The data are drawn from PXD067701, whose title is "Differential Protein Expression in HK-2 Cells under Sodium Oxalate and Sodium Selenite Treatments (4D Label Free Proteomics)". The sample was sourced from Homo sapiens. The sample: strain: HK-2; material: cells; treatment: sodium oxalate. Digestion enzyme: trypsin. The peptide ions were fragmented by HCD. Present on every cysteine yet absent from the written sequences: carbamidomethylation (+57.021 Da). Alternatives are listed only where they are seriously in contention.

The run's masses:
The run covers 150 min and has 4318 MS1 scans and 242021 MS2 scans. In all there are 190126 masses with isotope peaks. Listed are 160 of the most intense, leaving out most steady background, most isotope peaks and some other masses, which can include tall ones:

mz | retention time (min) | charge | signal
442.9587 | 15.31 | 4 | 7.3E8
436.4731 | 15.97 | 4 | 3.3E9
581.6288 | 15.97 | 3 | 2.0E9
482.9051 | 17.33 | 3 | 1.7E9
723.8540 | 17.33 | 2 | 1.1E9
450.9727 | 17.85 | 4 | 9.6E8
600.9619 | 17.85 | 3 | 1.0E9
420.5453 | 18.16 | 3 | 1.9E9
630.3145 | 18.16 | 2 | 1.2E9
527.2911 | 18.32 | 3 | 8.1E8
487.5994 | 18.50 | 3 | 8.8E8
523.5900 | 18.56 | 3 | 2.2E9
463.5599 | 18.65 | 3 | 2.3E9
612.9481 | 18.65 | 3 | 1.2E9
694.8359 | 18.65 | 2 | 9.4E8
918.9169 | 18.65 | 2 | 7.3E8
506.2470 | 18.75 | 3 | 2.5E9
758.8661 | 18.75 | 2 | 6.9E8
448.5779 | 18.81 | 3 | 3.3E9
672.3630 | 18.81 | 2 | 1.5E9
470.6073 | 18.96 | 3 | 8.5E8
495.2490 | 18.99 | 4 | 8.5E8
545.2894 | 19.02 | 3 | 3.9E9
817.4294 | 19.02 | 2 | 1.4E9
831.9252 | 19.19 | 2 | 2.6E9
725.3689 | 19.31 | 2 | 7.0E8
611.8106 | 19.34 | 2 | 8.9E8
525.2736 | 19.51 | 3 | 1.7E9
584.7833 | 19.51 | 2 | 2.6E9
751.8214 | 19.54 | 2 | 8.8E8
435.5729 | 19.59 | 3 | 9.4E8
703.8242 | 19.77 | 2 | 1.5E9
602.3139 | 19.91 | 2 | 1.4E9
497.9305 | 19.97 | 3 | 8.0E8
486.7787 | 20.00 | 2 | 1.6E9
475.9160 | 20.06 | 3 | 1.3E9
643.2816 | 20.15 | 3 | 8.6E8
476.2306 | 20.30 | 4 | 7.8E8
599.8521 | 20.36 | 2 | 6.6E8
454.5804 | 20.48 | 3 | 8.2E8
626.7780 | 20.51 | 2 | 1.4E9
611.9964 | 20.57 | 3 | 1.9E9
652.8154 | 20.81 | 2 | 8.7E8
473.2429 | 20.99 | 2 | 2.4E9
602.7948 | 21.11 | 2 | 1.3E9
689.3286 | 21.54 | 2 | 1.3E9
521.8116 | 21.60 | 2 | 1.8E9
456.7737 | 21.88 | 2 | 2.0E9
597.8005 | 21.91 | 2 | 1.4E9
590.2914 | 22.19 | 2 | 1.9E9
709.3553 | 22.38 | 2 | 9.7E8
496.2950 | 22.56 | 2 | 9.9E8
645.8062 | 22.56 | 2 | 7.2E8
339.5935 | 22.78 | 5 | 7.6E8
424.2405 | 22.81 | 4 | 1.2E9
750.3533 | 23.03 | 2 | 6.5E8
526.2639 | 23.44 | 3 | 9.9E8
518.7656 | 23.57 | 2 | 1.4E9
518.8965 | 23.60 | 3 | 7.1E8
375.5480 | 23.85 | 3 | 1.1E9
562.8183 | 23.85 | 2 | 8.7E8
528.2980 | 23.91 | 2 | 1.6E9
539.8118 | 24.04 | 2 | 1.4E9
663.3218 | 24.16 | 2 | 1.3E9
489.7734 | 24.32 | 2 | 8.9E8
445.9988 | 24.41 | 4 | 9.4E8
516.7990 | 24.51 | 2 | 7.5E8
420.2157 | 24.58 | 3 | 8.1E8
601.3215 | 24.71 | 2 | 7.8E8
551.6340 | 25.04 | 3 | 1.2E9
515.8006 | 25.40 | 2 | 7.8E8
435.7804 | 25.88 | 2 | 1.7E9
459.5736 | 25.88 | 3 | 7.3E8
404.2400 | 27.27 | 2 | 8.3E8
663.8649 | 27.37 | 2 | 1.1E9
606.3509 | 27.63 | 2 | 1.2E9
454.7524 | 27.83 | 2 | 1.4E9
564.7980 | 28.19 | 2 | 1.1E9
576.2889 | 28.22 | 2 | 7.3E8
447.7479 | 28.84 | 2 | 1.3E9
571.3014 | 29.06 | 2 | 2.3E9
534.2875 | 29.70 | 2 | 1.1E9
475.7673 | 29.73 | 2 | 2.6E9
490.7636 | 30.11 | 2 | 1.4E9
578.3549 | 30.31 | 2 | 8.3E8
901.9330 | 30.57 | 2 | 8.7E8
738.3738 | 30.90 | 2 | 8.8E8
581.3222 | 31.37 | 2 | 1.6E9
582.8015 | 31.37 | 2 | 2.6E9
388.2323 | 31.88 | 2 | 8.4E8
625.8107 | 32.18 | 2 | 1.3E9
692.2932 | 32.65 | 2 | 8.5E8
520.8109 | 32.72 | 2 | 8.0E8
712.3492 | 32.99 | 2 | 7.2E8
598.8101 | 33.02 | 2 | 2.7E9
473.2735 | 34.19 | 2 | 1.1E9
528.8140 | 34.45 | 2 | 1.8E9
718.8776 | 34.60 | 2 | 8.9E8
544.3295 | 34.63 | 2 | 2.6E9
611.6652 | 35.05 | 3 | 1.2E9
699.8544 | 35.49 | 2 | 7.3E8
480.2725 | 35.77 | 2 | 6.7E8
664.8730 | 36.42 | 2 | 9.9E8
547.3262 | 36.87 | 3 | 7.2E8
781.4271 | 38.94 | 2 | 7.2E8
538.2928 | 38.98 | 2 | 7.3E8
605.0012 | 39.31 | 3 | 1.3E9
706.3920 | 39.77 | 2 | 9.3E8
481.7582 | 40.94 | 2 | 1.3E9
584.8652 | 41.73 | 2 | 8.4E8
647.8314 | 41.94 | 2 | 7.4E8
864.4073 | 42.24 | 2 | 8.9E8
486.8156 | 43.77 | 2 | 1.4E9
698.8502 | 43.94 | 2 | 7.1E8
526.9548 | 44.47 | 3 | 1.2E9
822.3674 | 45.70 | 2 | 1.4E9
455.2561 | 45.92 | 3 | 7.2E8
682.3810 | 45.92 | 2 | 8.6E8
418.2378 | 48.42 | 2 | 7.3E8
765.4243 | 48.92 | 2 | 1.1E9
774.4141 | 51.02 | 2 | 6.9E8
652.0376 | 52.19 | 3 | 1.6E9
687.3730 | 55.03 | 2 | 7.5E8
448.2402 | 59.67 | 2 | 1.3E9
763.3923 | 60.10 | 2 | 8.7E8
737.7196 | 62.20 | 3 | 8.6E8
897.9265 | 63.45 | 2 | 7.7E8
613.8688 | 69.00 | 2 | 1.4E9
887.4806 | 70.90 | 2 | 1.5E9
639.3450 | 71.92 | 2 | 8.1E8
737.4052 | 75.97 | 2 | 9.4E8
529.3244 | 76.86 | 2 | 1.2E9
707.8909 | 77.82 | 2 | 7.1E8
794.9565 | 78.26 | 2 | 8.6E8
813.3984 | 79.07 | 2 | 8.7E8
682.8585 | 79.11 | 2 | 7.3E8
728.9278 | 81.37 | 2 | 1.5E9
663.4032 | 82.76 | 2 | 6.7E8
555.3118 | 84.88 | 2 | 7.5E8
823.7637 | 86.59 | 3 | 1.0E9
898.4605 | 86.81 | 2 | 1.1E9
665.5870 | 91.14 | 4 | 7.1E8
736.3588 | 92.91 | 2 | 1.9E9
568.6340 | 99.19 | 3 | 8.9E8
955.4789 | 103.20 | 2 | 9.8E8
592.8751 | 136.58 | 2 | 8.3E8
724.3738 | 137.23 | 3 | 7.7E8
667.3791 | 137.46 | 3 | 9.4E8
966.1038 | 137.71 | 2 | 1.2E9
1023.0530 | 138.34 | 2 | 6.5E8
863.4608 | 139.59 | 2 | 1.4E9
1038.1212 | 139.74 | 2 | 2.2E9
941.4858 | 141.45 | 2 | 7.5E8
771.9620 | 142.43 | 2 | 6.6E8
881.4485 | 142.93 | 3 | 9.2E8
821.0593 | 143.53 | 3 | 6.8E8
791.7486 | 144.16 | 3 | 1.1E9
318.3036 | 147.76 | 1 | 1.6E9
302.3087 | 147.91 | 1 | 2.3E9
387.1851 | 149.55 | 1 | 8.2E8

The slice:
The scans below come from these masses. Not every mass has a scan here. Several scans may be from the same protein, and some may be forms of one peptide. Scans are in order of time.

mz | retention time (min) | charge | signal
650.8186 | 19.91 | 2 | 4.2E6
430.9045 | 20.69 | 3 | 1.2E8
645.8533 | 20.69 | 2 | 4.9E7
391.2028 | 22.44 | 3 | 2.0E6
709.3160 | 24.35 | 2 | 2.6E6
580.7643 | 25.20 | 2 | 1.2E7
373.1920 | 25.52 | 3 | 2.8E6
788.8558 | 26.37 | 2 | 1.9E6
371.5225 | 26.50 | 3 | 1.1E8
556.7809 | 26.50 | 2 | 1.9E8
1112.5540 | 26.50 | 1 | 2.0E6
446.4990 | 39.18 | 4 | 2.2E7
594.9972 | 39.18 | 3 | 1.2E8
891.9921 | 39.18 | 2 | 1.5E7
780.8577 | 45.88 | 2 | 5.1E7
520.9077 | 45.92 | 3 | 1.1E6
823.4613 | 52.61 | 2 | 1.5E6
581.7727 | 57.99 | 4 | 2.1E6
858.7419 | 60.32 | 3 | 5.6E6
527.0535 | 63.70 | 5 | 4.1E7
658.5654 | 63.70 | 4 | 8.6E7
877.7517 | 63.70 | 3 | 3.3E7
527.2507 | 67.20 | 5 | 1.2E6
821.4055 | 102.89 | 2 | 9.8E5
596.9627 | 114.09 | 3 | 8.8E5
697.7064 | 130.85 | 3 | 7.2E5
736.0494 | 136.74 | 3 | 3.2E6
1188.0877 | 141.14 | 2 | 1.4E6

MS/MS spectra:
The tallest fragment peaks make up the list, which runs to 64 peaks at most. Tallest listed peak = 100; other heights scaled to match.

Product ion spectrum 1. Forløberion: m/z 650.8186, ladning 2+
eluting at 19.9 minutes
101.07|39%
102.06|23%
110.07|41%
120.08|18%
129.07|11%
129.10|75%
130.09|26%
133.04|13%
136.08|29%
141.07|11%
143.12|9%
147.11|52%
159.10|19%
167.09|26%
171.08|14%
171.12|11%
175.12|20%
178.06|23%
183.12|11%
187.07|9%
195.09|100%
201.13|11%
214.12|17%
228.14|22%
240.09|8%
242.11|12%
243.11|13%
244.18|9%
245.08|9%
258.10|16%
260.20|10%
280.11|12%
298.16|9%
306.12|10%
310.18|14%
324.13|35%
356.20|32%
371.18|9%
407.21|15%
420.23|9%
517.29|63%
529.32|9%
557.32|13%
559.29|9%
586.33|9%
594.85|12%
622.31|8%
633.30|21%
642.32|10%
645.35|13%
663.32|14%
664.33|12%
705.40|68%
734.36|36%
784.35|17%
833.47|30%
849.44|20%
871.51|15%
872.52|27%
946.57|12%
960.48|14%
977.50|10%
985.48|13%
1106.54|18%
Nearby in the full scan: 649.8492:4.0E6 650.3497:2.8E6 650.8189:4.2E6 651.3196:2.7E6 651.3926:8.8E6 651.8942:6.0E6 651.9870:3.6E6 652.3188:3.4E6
Sequences that fit:
1. GHEQGFGAPCLK - 0.99
From: Testin (TES, Q9UGI8)
Assignments:
101.07	Q immonium
102.06	E immonium
110.07	H immonium
120.08	F immonium
129.10	y1-H2O+
130.09	y1-NH3+
133.04	C(cam) immonium
147.11	y1+
167.09	a2+
195.09	b2+
260.20	y2+
306.12	b3-H2O+
324.13	b3+
420.23	y3+
517.29	y4+
622.31	y11++
645.35	y6+
784.35	b8+
849.44	y8+
960.48	y9-NH3+
977.50	y9+
1106.54	y10+

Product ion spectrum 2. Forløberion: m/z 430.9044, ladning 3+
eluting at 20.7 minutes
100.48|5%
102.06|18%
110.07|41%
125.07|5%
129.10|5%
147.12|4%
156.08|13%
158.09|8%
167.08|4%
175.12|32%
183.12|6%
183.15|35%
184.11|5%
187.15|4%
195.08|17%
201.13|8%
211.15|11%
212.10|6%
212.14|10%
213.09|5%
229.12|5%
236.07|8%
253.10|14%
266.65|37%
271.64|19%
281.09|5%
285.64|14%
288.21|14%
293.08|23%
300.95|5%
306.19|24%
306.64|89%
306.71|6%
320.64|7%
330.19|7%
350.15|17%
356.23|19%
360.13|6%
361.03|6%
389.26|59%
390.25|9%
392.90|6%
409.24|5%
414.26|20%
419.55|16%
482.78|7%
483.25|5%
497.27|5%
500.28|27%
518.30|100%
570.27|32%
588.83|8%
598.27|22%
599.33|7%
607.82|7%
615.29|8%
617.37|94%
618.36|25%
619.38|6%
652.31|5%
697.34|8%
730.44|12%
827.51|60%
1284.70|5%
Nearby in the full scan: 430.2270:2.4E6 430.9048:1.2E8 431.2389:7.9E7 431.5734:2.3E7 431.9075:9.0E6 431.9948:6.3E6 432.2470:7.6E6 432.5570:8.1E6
Sequences that fit:
1. NPDHPIVETLR - 0.99
From: Heat shock protein HSP 90-beta (HSP90AB1, P08238)
Assignments:
102.06	E immonium
110.07	H immonium
158.09	y1-NH3+
175.12	y1+
183.15	internal-PI-CO
184.11	a2+
195.08	b2-NH3+
201.13	internal-VE-CO
211.15	internal-PI
212.10	b2+
213.09	internal-PD
229.12	internal-VE
253.10	internal-DH
288.21	y2+
389.26	y3+
414.26	y7++
482.78	y8++
500.28	y4-H2O+
518.30	y4+
588.83	y10++
617.37	y5+
730.44	y6+
827.51	y7+

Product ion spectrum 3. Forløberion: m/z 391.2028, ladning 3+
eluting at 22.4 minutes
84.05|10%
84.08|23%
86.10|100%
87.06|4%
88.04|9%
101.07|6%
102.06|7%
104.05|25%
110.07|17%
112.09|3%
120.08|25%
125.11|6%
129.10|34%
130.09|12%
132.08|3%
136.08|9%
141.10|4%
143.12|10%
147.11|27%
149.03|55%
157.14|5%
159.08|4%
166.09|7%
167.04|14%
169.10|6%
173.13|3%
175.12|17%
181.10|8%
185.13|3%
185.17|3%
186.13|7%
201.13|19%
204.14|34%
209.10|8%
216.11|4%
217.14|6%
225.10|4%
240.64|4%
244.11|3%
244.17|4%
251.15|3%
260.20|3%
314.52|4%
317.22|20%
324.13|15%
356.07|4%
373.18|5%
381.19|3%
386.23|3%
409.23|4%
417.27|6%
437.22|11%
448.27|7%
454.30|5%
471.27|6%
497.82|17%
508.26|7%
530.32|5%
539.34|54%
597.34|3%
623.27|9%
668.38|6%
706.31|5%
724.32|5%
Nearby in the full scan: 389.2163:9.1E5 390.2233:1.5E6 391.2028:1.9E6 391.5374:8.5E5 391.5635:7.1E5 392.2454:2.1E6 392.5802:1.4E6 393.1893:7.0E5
Sequences that fit:
1. DAHLADTMIGK - 0.99
From: Spindlin-1 (SPIN1, Q9Y657)
Assignments:
84.08	K-NH3 immonium
86.10	L/I immonium
88.04	a1+
104.05	M immonium
110.07	H immonium
129.10	y1-H2O+
130.09	y1-NH3+
147.11	y1+
157.14	internal-LA-CO
159.08	a2+
185.13	internal-LA
186.13	y2-H2O+
204.14	y2+
251.15	internal-HL
317.22	y3+
324.13	b3+
437.22	b4+
448.27	y4+
508.26	b5+
724.32	b7+

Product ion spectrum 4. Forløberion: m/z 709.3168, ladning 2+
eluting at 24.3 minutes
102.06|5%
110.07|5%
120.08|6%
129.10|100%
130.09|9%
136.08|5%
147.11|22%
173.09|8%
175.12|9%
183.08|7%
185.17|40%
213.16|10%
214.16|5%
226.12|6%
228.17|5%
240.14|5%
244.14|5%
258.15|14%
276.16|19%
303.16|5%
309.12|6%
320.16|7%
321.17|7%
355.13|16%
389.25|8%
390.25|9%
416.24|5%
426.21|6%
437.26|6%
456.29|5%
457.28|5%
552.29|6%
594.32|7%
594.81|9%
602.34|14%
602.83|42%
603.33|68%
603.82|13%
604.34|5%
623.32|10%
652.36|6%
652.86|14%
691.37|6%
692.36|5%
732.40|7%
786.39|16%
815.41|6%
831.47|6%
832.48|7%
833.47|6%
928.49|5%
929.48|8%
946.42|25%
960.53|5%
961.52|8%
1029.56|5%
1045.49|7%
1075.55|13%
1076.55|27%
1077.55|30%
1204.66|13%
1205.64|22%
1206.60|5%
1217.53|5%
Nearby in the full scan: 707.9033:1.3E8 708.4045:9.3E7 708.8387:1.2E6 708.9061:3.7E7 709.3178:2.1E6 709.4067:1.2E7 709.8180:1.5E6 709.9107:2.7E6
Sequences that fit:
1. EAGDVCYADVYR - 0.90
From: Serine/arginine-rich splicing factor 1 (SRSF1, Q07955)
Assignments:
102.06	a1+
136.08	Y immonium
173.09	a2+
175.12	y1+
183.08	b2-H2O+
355.13	b4-H2O+
437.26	y3+
623.32	y5+
786.39	y6+
946.42	y7+
1045.49	y8+
1217.53	y10+

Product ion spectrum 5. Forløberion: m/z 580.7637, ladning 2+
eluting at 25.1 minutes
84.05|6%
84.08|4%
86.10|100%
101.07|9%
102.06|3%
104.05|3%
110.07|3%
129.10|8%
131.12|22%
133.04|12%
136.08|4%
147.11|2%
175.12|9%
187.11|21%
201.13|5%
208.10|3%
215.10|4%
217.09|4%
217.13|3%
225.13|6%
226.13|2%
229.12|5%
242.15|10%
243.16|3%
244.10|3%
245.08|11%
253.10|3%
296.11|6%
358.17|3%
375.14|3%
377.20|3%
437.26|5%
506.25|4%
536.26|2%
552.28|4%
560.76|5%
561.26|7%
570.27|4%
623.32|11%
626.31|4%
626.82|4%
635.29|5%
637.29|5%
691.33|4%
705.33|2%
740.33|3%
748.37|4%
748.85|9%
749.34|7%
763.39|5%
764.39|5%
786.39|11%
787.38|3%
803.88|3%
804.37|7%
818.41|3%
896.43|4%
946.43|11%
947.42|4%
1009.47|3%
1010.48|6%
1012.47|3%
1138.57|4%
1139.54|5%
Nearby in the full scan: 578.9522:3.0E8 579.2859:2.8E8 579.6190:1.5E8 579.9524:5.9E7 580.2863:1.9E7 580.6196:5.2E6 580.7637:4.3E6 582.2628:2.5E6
Compared with scan 4, the neutral mass is about 257.11 Da lighter. Recurring here: that scan's y1+, y3+, y5+, y6+ and y7+.
Sequences that fit:
1. DVCYADVYR - 0.99
From: Serine/arginine-rich splicing factor 1 (SRSF1, Q07955)
Assignments:
133.04	C(cam) immonium
136.08	Y immonium
175.12	y1+
187.11	a2+
215.10	b2+
375.14	b3+
437.26	y3+
552.28	y4+
623.32	y5+
786.39	y6+
946.43	y7+

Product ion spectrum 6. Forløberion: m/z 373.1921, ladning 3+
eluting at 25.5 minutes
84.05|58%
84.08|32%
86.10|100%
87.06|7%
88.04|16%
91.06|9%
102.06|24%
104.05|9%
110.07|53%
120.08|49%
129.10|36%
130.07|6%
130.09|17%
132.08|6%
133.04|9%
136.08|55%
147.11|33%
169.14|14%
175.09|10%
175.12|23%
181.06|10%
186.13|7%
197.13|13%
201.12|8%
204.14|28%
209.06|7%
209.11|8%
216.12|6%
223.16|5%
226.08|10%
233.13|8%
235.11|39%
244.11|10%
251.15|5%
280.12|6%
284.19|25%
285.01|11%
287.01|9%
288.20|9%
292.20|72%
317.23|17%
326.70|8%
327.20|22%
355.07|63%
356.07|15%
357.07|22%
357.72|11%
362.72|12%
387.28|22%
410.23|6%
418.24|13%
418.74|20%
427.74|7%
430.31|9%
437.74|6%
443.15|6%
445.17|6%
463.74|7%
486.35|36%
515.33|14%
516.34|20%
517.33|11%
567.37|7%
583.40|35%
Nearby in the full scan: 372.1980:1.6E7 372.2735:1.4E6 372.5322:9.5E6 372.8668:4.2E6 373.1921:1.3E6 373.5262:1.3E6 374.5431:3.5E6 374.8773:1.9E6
Sequences that fit:
1. ENCFHILGK - 0.95
From: Exportin-5 (XPO5, Q9HAV4)
Assignments:
84.05	E-H2O immonium
84.08	K-NH3 immonium
86.10	L/I immonium
87.06	N immonium
102.06	a1+
110.07	H immonium
120.08	F immonium
129.10	y1-H2O+
130.09	y1-NH3+
133.04	C(cam) immonium
147.11	y1+
186.13	y2-H2O+
204.14	y2+
226.08	b2-H2O+
284.19	y5++
317.23	y3+
357.72	y6++
430.31	y4+
437.74	y7++
567.37	y5+

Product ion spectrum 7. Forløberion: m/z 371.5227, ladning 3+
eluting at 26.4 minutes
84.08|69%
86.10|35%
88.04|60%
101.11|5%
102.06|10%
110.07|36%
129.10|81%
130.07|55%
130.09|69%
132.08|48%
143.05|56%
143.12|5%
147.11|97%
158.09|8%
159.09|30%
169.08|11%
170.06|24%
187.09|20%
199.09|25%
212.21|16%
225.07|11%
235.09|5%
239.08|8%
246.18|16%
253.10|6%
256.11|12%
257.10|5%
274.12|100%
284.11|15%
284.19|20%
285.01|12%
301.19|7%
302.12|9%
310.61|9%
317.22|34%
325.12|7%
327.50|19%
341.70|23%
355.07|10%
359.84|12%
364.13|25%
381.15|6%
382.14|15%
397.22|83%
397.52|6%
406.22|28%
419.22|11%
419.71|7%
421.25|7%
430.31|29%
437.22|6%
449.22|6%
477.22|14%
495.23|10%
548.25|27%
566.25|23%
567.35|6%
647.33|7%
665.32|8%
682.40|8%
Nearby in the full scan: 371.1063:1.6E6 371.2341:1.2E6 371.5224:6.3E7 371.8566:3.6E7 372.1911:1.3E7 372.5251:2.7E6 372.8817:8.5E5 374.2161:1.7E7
Sequences that fit:
1. DWEDHLAVK - 0.99
From: Heat shock protein HSP 90-beta (HSP90AB1, P08238) (or a close relative)
Assignments:
84.08	K-NH3 immonium
86.10	L/I immonium
88.04	a1+
101.11	K immonium
102.06	E immonium
110.07	H immonium
129.10	y1-H2O+
130.09	y1-NH3+
147.11	y1+
159.09	W immonium
246.18	y2+
274.12	a2+
284.11	b2-H2O+
284.19	y5++
302.12	b2+
317.22	y3+
341.70	y6++
364.13	internal-EDH-H2O
382.14	internal-EDH
397.22	y7-H2O++
406.22	y7++
430.31	y4+
437.22	internal-DHLA
495.23	internal-EDHL
682.40	y6+

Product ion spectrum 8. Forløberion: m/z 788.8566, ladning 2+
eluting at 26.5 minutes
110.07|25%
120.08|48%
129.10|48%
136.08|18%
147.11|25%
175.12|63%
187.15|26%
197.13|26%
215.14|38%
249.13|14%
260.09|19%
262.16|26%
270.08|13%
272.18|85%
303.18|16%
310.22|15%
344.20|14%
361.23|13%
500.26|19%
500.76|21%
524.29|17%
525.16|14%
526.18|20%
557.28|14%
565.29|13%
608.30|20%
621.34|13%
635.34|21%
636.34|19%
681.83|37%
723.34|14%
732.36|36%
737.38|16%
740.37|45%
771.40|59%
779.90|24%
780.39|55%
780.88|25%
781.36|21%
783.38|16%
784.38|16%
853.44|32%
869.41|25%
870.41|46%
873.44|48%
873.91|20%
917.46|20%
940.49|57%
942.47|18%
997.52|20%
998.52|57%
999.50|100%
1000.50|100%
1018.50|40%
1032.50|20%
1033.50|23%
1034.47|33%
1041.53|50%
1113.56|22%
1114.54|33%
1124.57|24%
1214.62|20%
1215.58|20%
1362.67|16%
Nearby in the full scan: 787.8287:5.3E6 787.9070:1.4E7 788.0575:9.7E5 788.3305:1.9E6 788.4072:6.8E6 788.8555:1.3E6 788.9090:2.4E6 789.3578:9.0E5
Sequences that fit:
1. SGDEM[Oxidation]TSLSEYVSR - 0.99
From: Heat shock protein HSP 90-beta (HSP90AB1, P08238)
Assignments:
136.08	Y immonium
175.12	y1+
260.09	b3+
262.16	y2+
344.20	y3-NH3+
361.23	y3+
524.29	y4+
723.34	y6-NH3+
740.37	y6+
940.49	y8+
1041.53	y9+
1124.57	y10-CH4SO+

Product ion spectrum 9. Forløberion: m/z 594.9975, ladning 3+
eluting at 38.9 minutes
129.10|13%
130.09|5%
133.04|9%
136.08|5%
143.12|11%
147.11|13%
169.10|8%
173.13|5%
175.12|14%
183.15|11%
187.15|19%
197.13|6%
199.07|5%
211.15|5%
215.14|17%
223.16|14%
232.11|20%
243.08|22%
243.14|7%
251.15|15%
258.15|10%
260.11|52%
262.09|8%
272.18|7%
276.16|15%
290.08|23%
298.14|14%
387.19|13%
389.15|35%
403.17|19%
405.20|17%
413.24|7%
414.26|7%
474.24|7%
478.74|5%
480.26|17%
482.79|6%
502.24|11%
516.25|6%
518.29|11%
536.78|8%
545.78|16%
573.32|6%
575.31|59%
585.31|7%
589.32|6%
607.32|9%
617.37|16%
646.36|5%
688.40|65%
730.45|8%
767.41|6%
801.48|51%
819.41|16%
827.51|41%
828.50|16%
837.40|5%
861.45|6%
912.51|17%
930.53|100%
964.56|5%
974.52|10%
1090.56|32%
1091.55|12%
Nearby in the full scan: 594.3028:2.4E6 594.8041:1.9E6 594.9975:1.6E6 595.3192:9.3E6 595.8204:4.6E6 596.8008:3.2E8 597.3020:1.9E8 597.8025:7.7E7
Against scan 2, this peptide measures about 492.28 Da heavier. Shared peaks include scan 2's y1+, y4+, y5+, y6+, y7+, y7++ and y8++.
Sequences that fit:
1. HLEINPDHPIVETLR - 0.99
From: Heat shock protein HSP 90-beta (HSP90AB1, P08238)
Assignments:
175.12	y1+
223.16	a2+
251.15	b2+
414.26	y7++
478.74	b8++
482.79	y8++
518.29	y4+
589.32	prec-NH3+++
607.32	b5+
617.37	y5+
730.45	y6+
819.41	b7+
827.51	y7+
964.56	y8+

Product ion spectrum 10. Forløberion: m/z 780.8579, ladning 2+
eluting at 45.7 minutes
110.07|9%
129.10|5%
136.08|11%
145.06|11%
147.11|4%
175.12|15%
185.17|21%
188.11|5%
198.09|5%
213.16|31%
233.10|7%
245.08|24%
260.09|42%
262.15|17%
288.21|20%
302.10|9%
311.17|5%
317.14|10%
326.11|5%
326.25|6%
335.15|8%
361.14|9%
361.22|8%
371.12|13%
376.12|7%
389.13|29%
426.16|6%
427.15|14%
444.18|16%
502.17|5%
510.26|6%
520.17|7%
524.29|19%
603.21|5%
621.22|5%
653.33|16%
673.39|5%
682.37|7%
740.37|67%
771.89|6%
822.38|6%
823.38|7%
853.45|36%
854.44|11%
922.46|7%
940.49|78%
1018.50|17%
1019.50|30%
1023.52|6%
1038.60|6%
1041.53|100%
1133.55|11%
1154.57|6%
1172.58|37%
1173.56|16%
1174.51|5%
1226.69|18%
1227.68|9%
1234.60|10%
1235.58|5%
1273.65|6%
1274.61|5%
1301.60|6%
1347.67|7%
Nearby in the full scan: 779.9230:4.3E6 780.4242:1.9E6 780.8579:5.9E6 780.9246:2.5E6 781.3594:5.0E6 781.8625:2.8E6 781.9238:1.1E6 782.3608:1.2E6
Relative to scan 8, the neutral mass is about 16.00 Da lighter. The peaks in common include scan 8's b3+, y1+, y2+, y3+, y4+, y6+, y8+ and y9+.
Sequences that fit:
1. SGDEMTSLSEYVSR - 0.99
From: Heat shock protein HSP 90-beta (HSP90AB1, P08238)
Assignments:
136.08	Y immonium
145.06	b2+
175.12	y1+
233.10	internal-MT
245.08	internal-DE
260.09	b3+
262.15	y2+
302.10	internal-GDE
361.14	a4+
361.22	y3+
371.12	b4-H2O+
376.12	internal-DEM
389.13	b4+
502.17	b5-H2O+
520.17	b5+
524.29	y4+
603.21	b6-H2O+
621.22	b6+
653.33	y5+
740.37	y6+
853.45	y7+
922.46	y8-H2O+
940.49	y8+
1023.52	y9-H2O+
1041.53	y9+
1154.57	y10-H2O+
1172.58	y10+

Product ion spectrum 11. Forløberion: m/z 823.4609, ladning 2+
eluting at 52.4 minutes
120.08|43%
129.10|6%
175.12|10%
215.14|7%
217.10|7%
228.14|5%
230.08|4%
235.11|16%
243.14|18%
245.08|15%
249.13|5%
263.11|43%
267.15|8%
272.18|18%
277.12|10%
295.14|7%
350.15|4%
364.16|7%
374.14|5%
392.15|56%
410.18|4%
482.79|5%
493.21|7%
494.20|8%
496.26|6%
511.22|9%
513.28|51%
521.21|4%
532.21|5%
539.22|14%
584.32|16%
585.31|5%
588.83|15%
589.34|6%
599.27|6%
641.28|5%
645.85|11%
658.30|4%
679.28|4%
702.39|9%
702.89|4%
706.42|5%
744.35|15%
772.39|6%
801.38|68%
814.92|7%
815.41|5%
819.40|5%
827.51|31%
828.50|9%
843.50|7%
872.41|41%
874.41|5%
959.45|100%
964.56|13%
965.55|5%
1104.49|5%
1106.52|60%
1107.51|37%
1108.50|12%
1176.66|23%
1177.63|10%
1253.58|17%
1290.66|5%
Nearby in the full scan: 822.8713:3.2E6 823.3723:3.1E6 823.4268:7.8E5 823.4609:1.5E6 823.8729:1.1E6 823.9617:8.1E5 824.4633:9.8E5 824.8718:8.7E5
Compared with scan 9, the neutral mass is about 137.06 Da lighter. The peaks in common include that scan's y1+, y7+, y8+ and y8++.
Sequences that fit:
1. LEINPDHPIVETLR - 0.75
From: Heat shock protein HSP 90-beta (HSP90AB1, P08238), if the peptide is right
Assignments:
175.12	y1+
215.14	a2+
243.14	b2+
350.15	internal-PDH
482.79	y8++
588.83	y10++
645.85	y11++
702.39	y12++
801.38	b7-H2O+
814.92	prec-NH3++
819.40	b7+
827.51	y7+
964.56	y8+
1176.66	y10+
1290.66	y11+

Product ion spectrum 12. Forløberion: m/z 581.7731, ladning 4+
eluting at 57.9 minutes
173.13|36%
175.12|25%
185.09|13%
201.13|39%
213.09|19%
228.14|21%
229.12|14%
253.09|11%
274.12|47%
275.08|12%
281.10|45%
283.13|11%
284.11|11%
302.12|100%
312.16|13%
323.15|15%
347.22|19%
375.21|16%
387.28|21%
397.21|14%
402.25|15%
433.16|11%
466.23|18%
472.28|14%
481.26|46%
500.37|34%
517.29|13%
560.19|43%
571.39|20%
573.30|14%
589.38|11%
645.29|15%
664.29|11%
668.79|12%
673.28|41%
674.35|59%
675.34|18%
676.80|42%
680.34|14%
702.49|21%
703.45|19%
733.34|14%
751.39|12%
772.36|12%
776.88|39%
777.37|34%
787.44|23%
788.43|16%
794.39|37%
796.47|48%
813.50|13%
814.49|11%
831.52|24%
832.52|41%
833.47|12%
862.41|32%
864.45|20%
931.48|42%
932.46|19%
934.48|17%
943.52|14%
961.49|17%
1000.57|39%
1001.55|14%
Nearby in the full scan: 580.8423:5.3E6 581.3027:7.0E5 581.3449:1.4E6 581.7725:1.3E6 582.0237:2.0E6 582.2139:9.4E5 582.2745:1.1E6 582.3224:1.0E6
Sequences that fit:
1. FCHDLVSLCNFHNYDNLR - 0.99
From: Glutaminase kidney isoform, mitochondrial (GLS, O94925)
Assignments:
175.12	y1+
402.25	y3+
466.23	y7++
560.19	b4+
645.29	a5+
673.28	b5+
676.80	y10++
680.34	y5+
733.34	y11++
772.36	b6+
777.37	y6-NH3+
794.39	y6+

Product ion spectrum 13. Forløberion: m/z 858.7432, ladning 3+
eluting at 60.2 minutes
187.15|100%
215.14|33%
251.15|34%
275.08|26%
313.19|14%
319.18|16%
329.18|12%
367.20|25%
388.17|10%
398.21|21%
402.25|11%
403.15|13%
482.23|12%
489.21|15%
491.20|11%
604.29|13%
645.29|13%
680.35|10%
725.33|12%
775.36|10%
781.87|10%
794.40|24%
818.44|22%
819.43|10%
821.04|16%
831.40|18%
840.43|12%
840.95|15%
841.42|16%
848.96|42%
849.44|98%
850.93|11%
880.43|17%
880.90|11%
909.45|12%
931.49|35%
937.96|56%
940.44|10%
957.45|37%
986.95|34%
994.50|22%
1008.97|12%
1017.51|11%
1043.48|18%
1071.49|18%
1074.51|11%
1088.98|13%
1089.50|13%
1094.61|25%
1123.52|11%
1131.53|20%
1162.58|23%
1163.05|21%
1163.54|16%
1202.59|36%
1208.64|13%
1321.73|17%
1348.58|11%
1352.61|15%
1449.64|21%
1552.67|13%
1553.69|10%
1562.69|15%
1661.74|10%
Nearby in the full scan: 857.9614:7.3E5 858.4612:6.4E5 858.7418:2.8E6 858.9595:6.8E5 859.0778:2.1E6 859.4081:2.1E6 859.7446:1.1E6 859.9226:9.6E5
Sequences that fit:
1. IHFCHDLVSLCNFHNYDNLR - 0.55
From: Glutaminase kidney isoform, mitochondrial (GLS, O94925), if the peptide is right
Assignments:
251.15	b2+
398.21	b3+
402.25	y3+
680.35	y5+
821.04	y19+++
940.44	y15++
1008.97	y16++
1088.98	y17++
1552.67	y12+

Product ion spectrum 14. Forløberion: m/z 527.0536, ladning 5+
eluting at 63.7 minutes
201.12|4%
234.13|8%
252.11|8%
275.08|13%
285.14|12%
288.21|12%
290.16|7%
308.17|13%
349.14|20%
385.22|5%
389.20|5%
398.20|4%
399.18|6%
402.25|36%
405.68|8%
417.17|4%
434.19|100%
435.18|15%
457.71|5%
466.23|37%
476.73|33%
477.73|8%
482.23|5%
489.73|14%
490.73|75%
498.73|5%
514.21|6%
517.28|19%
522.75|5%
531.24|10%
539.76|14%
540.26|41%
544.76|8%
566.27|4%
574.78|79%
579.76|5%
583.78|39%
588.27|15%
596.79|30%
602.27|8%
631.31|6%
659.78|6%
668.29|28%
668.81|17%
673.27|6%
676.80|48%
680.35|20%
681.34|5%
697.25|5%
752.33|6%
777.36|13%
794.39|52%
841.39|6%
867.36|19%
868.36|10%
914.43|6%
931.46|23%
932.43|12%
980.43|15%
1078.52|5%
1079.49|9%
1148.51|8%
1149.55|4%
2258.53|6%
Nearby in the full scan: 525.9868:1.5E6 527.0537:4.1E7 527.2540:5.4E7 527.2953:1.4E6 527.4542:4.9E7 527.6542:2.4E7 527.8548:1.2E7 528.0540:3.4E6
Compared with scan 12, this peptide measures about 307.17 Da heavier. Shared peaks include scan 12's y3+, y5+, y6+, y7++ and y10++. Moved by the same mass: that scan's b4+ to 867.36 (b7+ here).
Sequences that fit:
1. GIHFCHDLVSLCNFHNYDNLR - 0.99
From: Glutaminase kidney isoform, mitochondrial (GLS, O94925)
Assignments:
201.12	internal-SL
252.11	internal-HN
275.08	internal-CN
285.14	internal-HF
288.21	y2+
290.16	b3-H2O+
308.17	b3+
385.22	y3-NH3+
398.20	y9+++
399.18	internal-NFH
402.25	y3+
434.19	b7++
457.71	y7-NH3++
466.23	y7++
490.73	b8++
517.28	y4+
539.76	y8++
540.26	b9++
574.78	b10-H2O++
583.78	b10++
588.27	y9-NH3++
596.79	y9++
631.31	b11-H2O++
668.29	y10-NH3++
676.80	y10++
680.35	y5+
752.33	b6+
777.36	b13++
794.39	y6+
867.36	b7+
914.43	y7-NH3+
931.46	y7+
1078.52	y8+

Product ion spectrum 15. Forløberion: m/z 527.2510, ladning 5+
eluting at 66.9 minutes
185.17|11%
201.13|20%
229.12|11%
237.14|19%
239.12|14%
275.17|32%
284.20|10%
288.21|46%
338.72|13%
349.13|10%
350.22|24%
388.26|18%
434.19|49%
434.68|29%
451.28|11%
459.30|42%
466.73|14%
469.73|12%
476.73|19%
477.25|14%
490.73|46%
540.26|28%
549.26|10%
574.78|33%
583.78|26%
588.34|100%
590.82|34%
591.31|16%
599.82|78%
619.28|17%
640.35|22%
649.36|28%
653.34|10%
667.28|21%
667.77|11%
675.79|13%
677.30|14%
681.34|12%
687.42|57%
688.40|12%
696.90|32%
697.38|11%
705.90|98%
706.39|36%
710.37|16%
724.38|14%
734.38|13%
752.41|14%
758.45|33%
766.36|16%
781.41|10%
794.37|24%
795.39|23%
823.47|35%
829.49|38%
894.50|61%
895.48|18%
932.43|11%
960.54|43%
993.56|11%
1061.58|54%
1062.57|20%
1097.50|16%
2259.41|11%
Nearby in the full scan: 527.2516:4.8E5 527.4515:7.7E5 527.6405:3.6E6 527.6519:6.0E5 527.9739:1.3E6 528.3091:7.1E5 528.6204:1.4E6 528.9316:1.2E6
Against scan 14, the neutral mass is about 0.99 Da heavier. Recurring here: that scan's b7++, b8++, b9++, b10++ and y2+. Shifted by that mass, divided by the ion's charge: scan 14's y7+ to 932.43, y7++ to 466.73, y10++ to 677.30.
Sequences that fit:
1. GIHFCHDLVSLCNFHNYDN[Deamidated]LR - 0.70
2. GIHFCHDLVSLCNFHN[Deamidated]YDNLR - 0.10
Same sequence; the site is what is uncertain.
From: Glutaminase kidney isoform, mitochondrial (GLS, O94925), if the peptide is right
Assignments for the leading candidate:
288.21	y2+
434.19	b7++
466.73	y7++
490.73	b8++
540.26	b9++
574.78	b10-H2O++
583.78	b10++
677.30	y10++
932.43	y7+

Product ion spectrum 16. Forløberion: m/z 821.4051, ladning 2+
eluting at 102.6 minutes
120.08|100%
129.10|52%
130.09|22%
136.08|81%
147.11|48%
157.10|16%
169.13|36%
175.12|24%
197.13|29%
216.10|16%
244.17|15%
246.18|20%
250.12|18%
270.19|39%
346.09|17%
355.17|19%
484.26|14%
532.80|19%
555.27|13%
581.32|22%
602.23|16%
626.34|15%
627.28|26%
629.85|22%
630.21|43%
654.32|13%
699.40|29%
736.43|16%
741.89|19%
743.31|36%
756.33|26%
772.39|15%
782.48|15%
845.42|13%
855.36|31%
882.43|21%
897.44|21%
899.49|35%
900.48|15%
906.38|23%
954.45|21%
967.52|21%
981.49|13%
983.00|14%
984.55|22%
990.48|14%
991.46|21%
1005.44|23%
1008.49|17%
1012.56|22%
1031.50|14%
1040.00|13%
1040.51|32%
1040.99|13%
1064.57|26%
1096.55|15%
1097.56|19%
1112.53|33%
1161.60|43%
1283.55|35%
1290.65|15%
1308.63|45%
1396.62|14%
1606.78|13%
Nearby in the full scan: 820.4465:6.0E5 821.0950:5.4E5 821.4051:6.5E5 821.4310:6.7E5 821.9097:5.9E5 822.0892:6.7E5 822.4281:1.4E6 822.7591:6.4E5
Sequences that fit:
1. DDDFHIYVYDLVK - 0.99
From: Spindlin-1 (SPIN1, Q9Y657) (or a close relative)
Assignments:
120.08	F immonium
129.10	y1-H2O+
130.09	y1-NH3+
136.08	Y immonium
147.11	y1+
246.18	y2+
346.09	b3+
602.23	a5+
630.21	b5+
736.43	y6+
743.31	b6+
899.49	y7+
906.38	b7+
1005.44	b8+
1012.56	y8+
1283.55	b10+
1396.62	b11+

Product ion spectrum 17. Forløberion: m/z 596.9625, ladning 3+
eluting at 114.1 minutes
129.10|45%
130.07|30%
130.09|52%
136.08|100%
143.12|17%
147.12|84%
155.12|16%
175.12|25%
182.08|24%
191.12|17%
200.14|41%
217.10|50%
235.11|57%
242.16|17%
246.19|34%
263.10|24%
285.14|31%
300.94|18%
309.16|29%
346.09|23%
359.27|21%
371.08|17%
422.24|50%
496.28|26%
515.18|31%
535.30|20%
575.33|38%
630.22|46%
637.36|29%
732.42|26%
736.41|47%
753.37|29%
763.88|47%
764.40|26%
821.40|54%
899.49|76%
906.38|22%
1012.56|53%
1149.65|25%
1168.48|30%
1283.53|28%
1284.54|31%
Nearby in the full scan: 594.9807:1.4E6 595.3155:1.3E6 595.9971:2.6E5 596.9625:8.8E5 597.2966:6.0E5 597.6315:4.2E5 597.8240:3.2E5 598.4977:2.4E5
Compared with scan 16, the neutral mass is about 147.07 Da heavier. The peaks in common include scan 16's y1+, y2+, y7+ and y8+.
Sequences that fit:
1. FDDDFHIYVYDLVK - 0.99
From: Spindlin-1 (SPIN1, Q9Y657) (or a close relative)
Assignments:
129.10	y1-H2O+
130.09	y1-NH3+
136.08	Y immonium
147.12	y1+
235.11	a2+
246.19	y2+
263.10	b2+
285.14	internal-FH
359.27	y3+
575.33	y9++
637.36	y5+
763.88	y12++
821.40	y13++
899.49	y7+
1012.56	y8+
1149.65	y9+

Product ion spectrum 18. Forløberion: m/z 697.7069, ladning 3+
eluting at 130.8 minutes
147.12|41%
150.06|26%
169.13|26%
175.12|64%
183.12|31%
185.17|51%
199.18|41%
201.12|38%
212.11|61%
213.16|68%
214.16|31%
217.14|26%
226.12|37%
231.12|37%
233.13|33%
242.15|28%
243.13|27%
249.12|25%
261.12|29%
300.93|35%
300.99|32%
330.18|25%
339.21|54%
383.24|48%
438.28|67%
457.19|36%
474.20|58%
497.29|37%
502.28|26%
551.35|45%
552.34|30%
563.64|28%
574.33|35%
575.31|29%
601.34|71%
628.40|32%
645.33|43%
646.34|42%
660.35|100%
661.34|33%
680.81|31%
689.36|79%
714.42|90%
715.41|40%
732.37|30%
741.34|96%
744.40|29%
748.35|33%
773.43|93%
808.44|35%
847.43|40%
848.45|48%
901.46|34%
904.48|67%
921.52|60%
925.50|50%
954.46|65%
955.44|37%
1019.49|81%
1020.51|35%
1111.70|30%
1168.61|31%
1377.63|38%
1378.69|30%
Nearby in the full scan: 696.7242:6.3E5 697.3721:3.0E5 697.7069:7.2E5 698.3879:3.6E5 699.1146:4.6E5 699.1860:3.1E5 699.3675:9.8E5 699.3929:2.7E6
Sequences that fit:
1. YPQLVLPNFDMLYNHVK - 0.99
From: Exportin-5 (XPO5, Q9HAV4)
Assignments:
147.12	y1+
233.13	a2+
261.12	b2+
339.21	internal-PQL
383.24	y3+
474.20	internal-PNFD
497.29	y4+
502.28	b4+
551.35	internal-PQLVL
601.34	b5+
660.35	y5+
680.81	y11-NH3++
714.42	b6+
773.43	y6+
904.48	y7+
925.50	b8+
1019.49	y8+

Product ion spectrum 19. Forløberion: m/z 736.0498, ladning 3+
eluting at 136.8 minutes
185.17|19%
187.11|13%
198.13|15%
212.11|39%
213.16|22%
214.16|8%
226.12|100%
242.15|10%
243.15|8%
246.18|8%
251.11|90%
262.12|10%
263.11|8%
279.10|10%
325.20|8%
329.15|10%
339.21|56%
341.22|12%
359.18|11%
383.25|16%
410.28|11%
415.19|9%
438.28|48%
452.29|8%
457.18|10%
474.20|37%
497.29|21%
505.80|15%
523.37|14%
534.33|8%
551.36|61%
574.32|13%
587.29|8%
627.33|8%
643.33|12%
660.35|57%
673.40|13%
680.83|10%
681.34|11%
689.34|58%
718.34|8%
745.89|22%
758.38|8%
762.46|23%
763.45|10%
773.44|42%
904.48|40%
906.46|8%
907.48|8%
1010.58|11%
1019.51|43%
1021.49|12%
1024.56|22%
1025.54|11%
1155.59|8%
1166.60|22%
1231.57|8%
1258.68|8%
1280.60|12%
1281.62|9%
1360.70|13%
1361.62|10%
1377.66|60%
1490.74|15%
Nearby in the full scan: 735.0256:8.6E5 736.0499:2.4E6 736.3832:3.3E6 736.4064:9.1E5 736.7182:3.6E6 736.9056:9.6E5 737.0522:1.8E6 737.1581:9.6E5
Compared with scan 18, this peptide measures about 115.03 Da heavier. Recurring here: that scan's y3+, y4+, y5+, y6+, y7+ and y8+.
Sequences that fit:
1. DYPQLVLPNFDMLYNHVK - 0.99
From: Exportin-5 (XPO5, Q9HAV4)
Assignments:
246.18	y2+
251.11	a2+
279.10	b2+
339.21	internal-PQL
341.22	internal-QLV
359.18	internal-PNF
383.25	y3+
438.28	internal-PQLV
474.20	internal-PNFD
497.29	y4+
551.36	internal-PQLVL
643.33	y5-NH3+
660.35	y5+
680.83	y11-NH3++
681.34	y11-NH3++ 13C
689.34	y11++
745.89	y12++
773.44	y6+
904.48	y7+
907.48	y15-NH3++
1019.51	y8+
1021.49	b17-H2O++
1166.60	y9+
1377.66	y11+
1490.74	y12+

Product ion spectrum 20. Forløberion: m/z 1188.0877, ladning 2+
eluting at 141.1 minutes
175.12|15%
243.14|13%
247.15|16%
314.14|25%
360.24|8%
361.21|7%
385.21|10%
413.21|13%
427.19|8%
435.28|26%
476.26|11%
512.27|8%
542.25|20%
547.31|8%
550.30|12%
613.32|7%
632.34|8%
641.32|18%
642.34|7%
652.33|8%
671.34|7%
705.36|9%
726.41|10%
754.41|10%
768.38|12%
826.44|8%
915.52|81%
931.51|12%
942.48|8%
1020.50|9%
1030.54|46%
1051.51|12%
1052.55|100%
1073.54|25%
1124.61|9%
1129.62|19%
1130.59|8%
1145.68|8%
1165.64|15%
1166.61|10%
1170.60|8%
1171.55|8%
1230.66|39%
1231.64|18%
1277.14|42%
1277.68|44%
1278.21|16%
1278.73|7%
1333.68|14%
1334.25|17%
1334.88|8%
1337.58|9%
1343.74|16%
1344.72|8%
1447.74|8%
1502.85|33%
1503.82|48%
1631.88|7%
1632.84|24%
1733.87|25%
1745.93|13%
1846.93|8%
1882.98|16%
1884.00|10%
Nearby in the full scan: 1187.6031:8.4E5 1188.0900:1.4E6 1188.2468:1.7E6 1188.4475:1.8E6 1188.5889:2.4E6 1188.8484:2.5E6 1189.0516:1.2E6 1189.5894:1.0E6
Sequences that fit:
1. VFIMDSCDELIPEYLN[Deamidated]FIR - 0.90
From: Heat shock protein HSP 90-beta (HSP90AB1, P08238)
Assignments:
175.12	y1+
247.15	b2+
435.28	y3+
550.30	y4+
1052.55	y8+
1165.64	y9+
1278.73	y10+

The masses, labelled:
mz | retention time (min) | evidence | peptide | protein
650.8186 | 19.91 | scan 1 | GHEQGFGAPCLK | TES
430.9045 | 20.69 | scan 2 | NPDHPIVETLR | HSP90AB1
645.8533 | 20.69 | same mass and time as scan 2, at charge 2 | NPDHPIVETLR | HSP90AB1
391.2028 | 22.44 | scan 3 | DAHLADTMIGK | SPIN1
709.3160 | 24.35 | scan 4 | EAGDVCYADVYR | SRSF1
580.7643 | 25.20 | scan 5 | DVCYADVYR | SRSF1
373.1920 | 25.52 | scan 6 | ENCFHILGK | XPO5
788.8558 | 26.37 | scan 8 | SGDEM[Oxidation]TSLSEYVSR | HSP90AB1
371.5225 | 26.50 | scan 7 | DWEDHLAVK | HSP90AB1 (or a close relative)
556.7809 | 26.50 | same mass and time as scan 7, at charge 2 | DWEDHLAVK | HSP90AB1 (or a close relative)
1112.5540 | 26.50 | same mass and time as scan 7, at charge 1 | DWEDHLAVK | HSP90AB1 (or a close relative)
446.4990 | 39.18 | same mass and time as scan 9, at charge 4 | HLEINPDHPIVETLR | HSP90AB1
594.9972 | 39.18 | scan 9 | HLEINPDHPIVETLR | HSP90AB1
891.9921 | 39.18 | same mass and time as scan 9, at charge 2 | HLEINPDHPIVETLR | HSP90AB1
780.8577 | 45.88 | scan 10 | SGDEMTSLSEYVSR | HSP90AB1
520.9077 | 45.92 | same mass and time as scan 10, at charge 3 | SGDEMTSLSEYVSR | HSP90AB1
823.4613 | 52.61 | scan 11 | LEINPDHPIVETLR (uncertain) | HSP90AB1, if the peptide is right
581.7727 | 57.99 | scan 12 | FCHDLVSLCNFHNYDNLR | GLS
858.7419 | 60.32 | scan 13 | IHFCHDLVSLCNFHNYDNLR (uncertain) | GLS, if the peptide is right
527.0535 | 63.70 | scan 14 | GIHFCHDLVSLCNFHNYDNLR | GLS
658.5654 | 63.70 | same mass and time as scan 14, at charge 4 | GIHFCHDLVSLCNFHNYDNLR | GLS
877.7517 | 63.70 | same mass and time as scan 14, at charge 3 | GIHFCHDLVSLCNFHNYDNLR | GLS
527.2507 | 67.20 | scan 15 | GIHFCHDLVSLCNFHNYDN[Deamidated]LR (uncertain) | GLS, if the peptide is right
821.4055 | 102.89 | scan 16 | DDDFHIYVYDLVK | SPIN1 (or a close relative)
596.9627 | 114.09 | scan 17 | FDDDFHIYVYDLVK | SPIN1 (or a close relative)
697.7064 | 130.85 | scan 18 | YPQLVLPNFDMLYNHVK | XPO5
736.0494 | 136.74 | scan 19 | DYPQLVLPNFDMLYNHVK | XPO5
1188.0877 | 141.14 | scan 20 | VFIMDSCDELIPEYLN[Deamidated]FIR | HSP90AB1

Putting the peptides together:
- Scans 2, 7, 8, 9, 10 and 20: 5 peptides of Heat shock protein HSP 90-beta (HSP90AB1, P08238). These scans cover residues 311-319, 360-378, 462-475 and 625-639 of its 724 residues. 1 of the peptides could also come from a close relative. Scan 11 may belong here too.
- Scans 3, 16 and 17: 3 peptides of Spindlin-1 (SPIN1, Q9Y657). These scans cover residues 125-135 and 247-260 of its 262 residues. 2 of the peptides could also come from a close relative.
- Scans 4 and 5: 2 peptides of Serine/arginine-rich splicing factor 1 (SRSF1, Q07955). These scans cover residues 143-154 of its 248 residues.
- Scans 6, 18 and 19: 3 peptides of Exportin-5 (XPO5, Q9HAV4). These scans cover residues 614-631 and 845-853 of its 1204 residues.
- Scans 12 and 14: 2 peptides of Glutaminase kidney isoform, mitochondrial (GLS, O94925). These scans cover residues 514-534 of its 669 residues. Scans 13 and 15 may belong here too.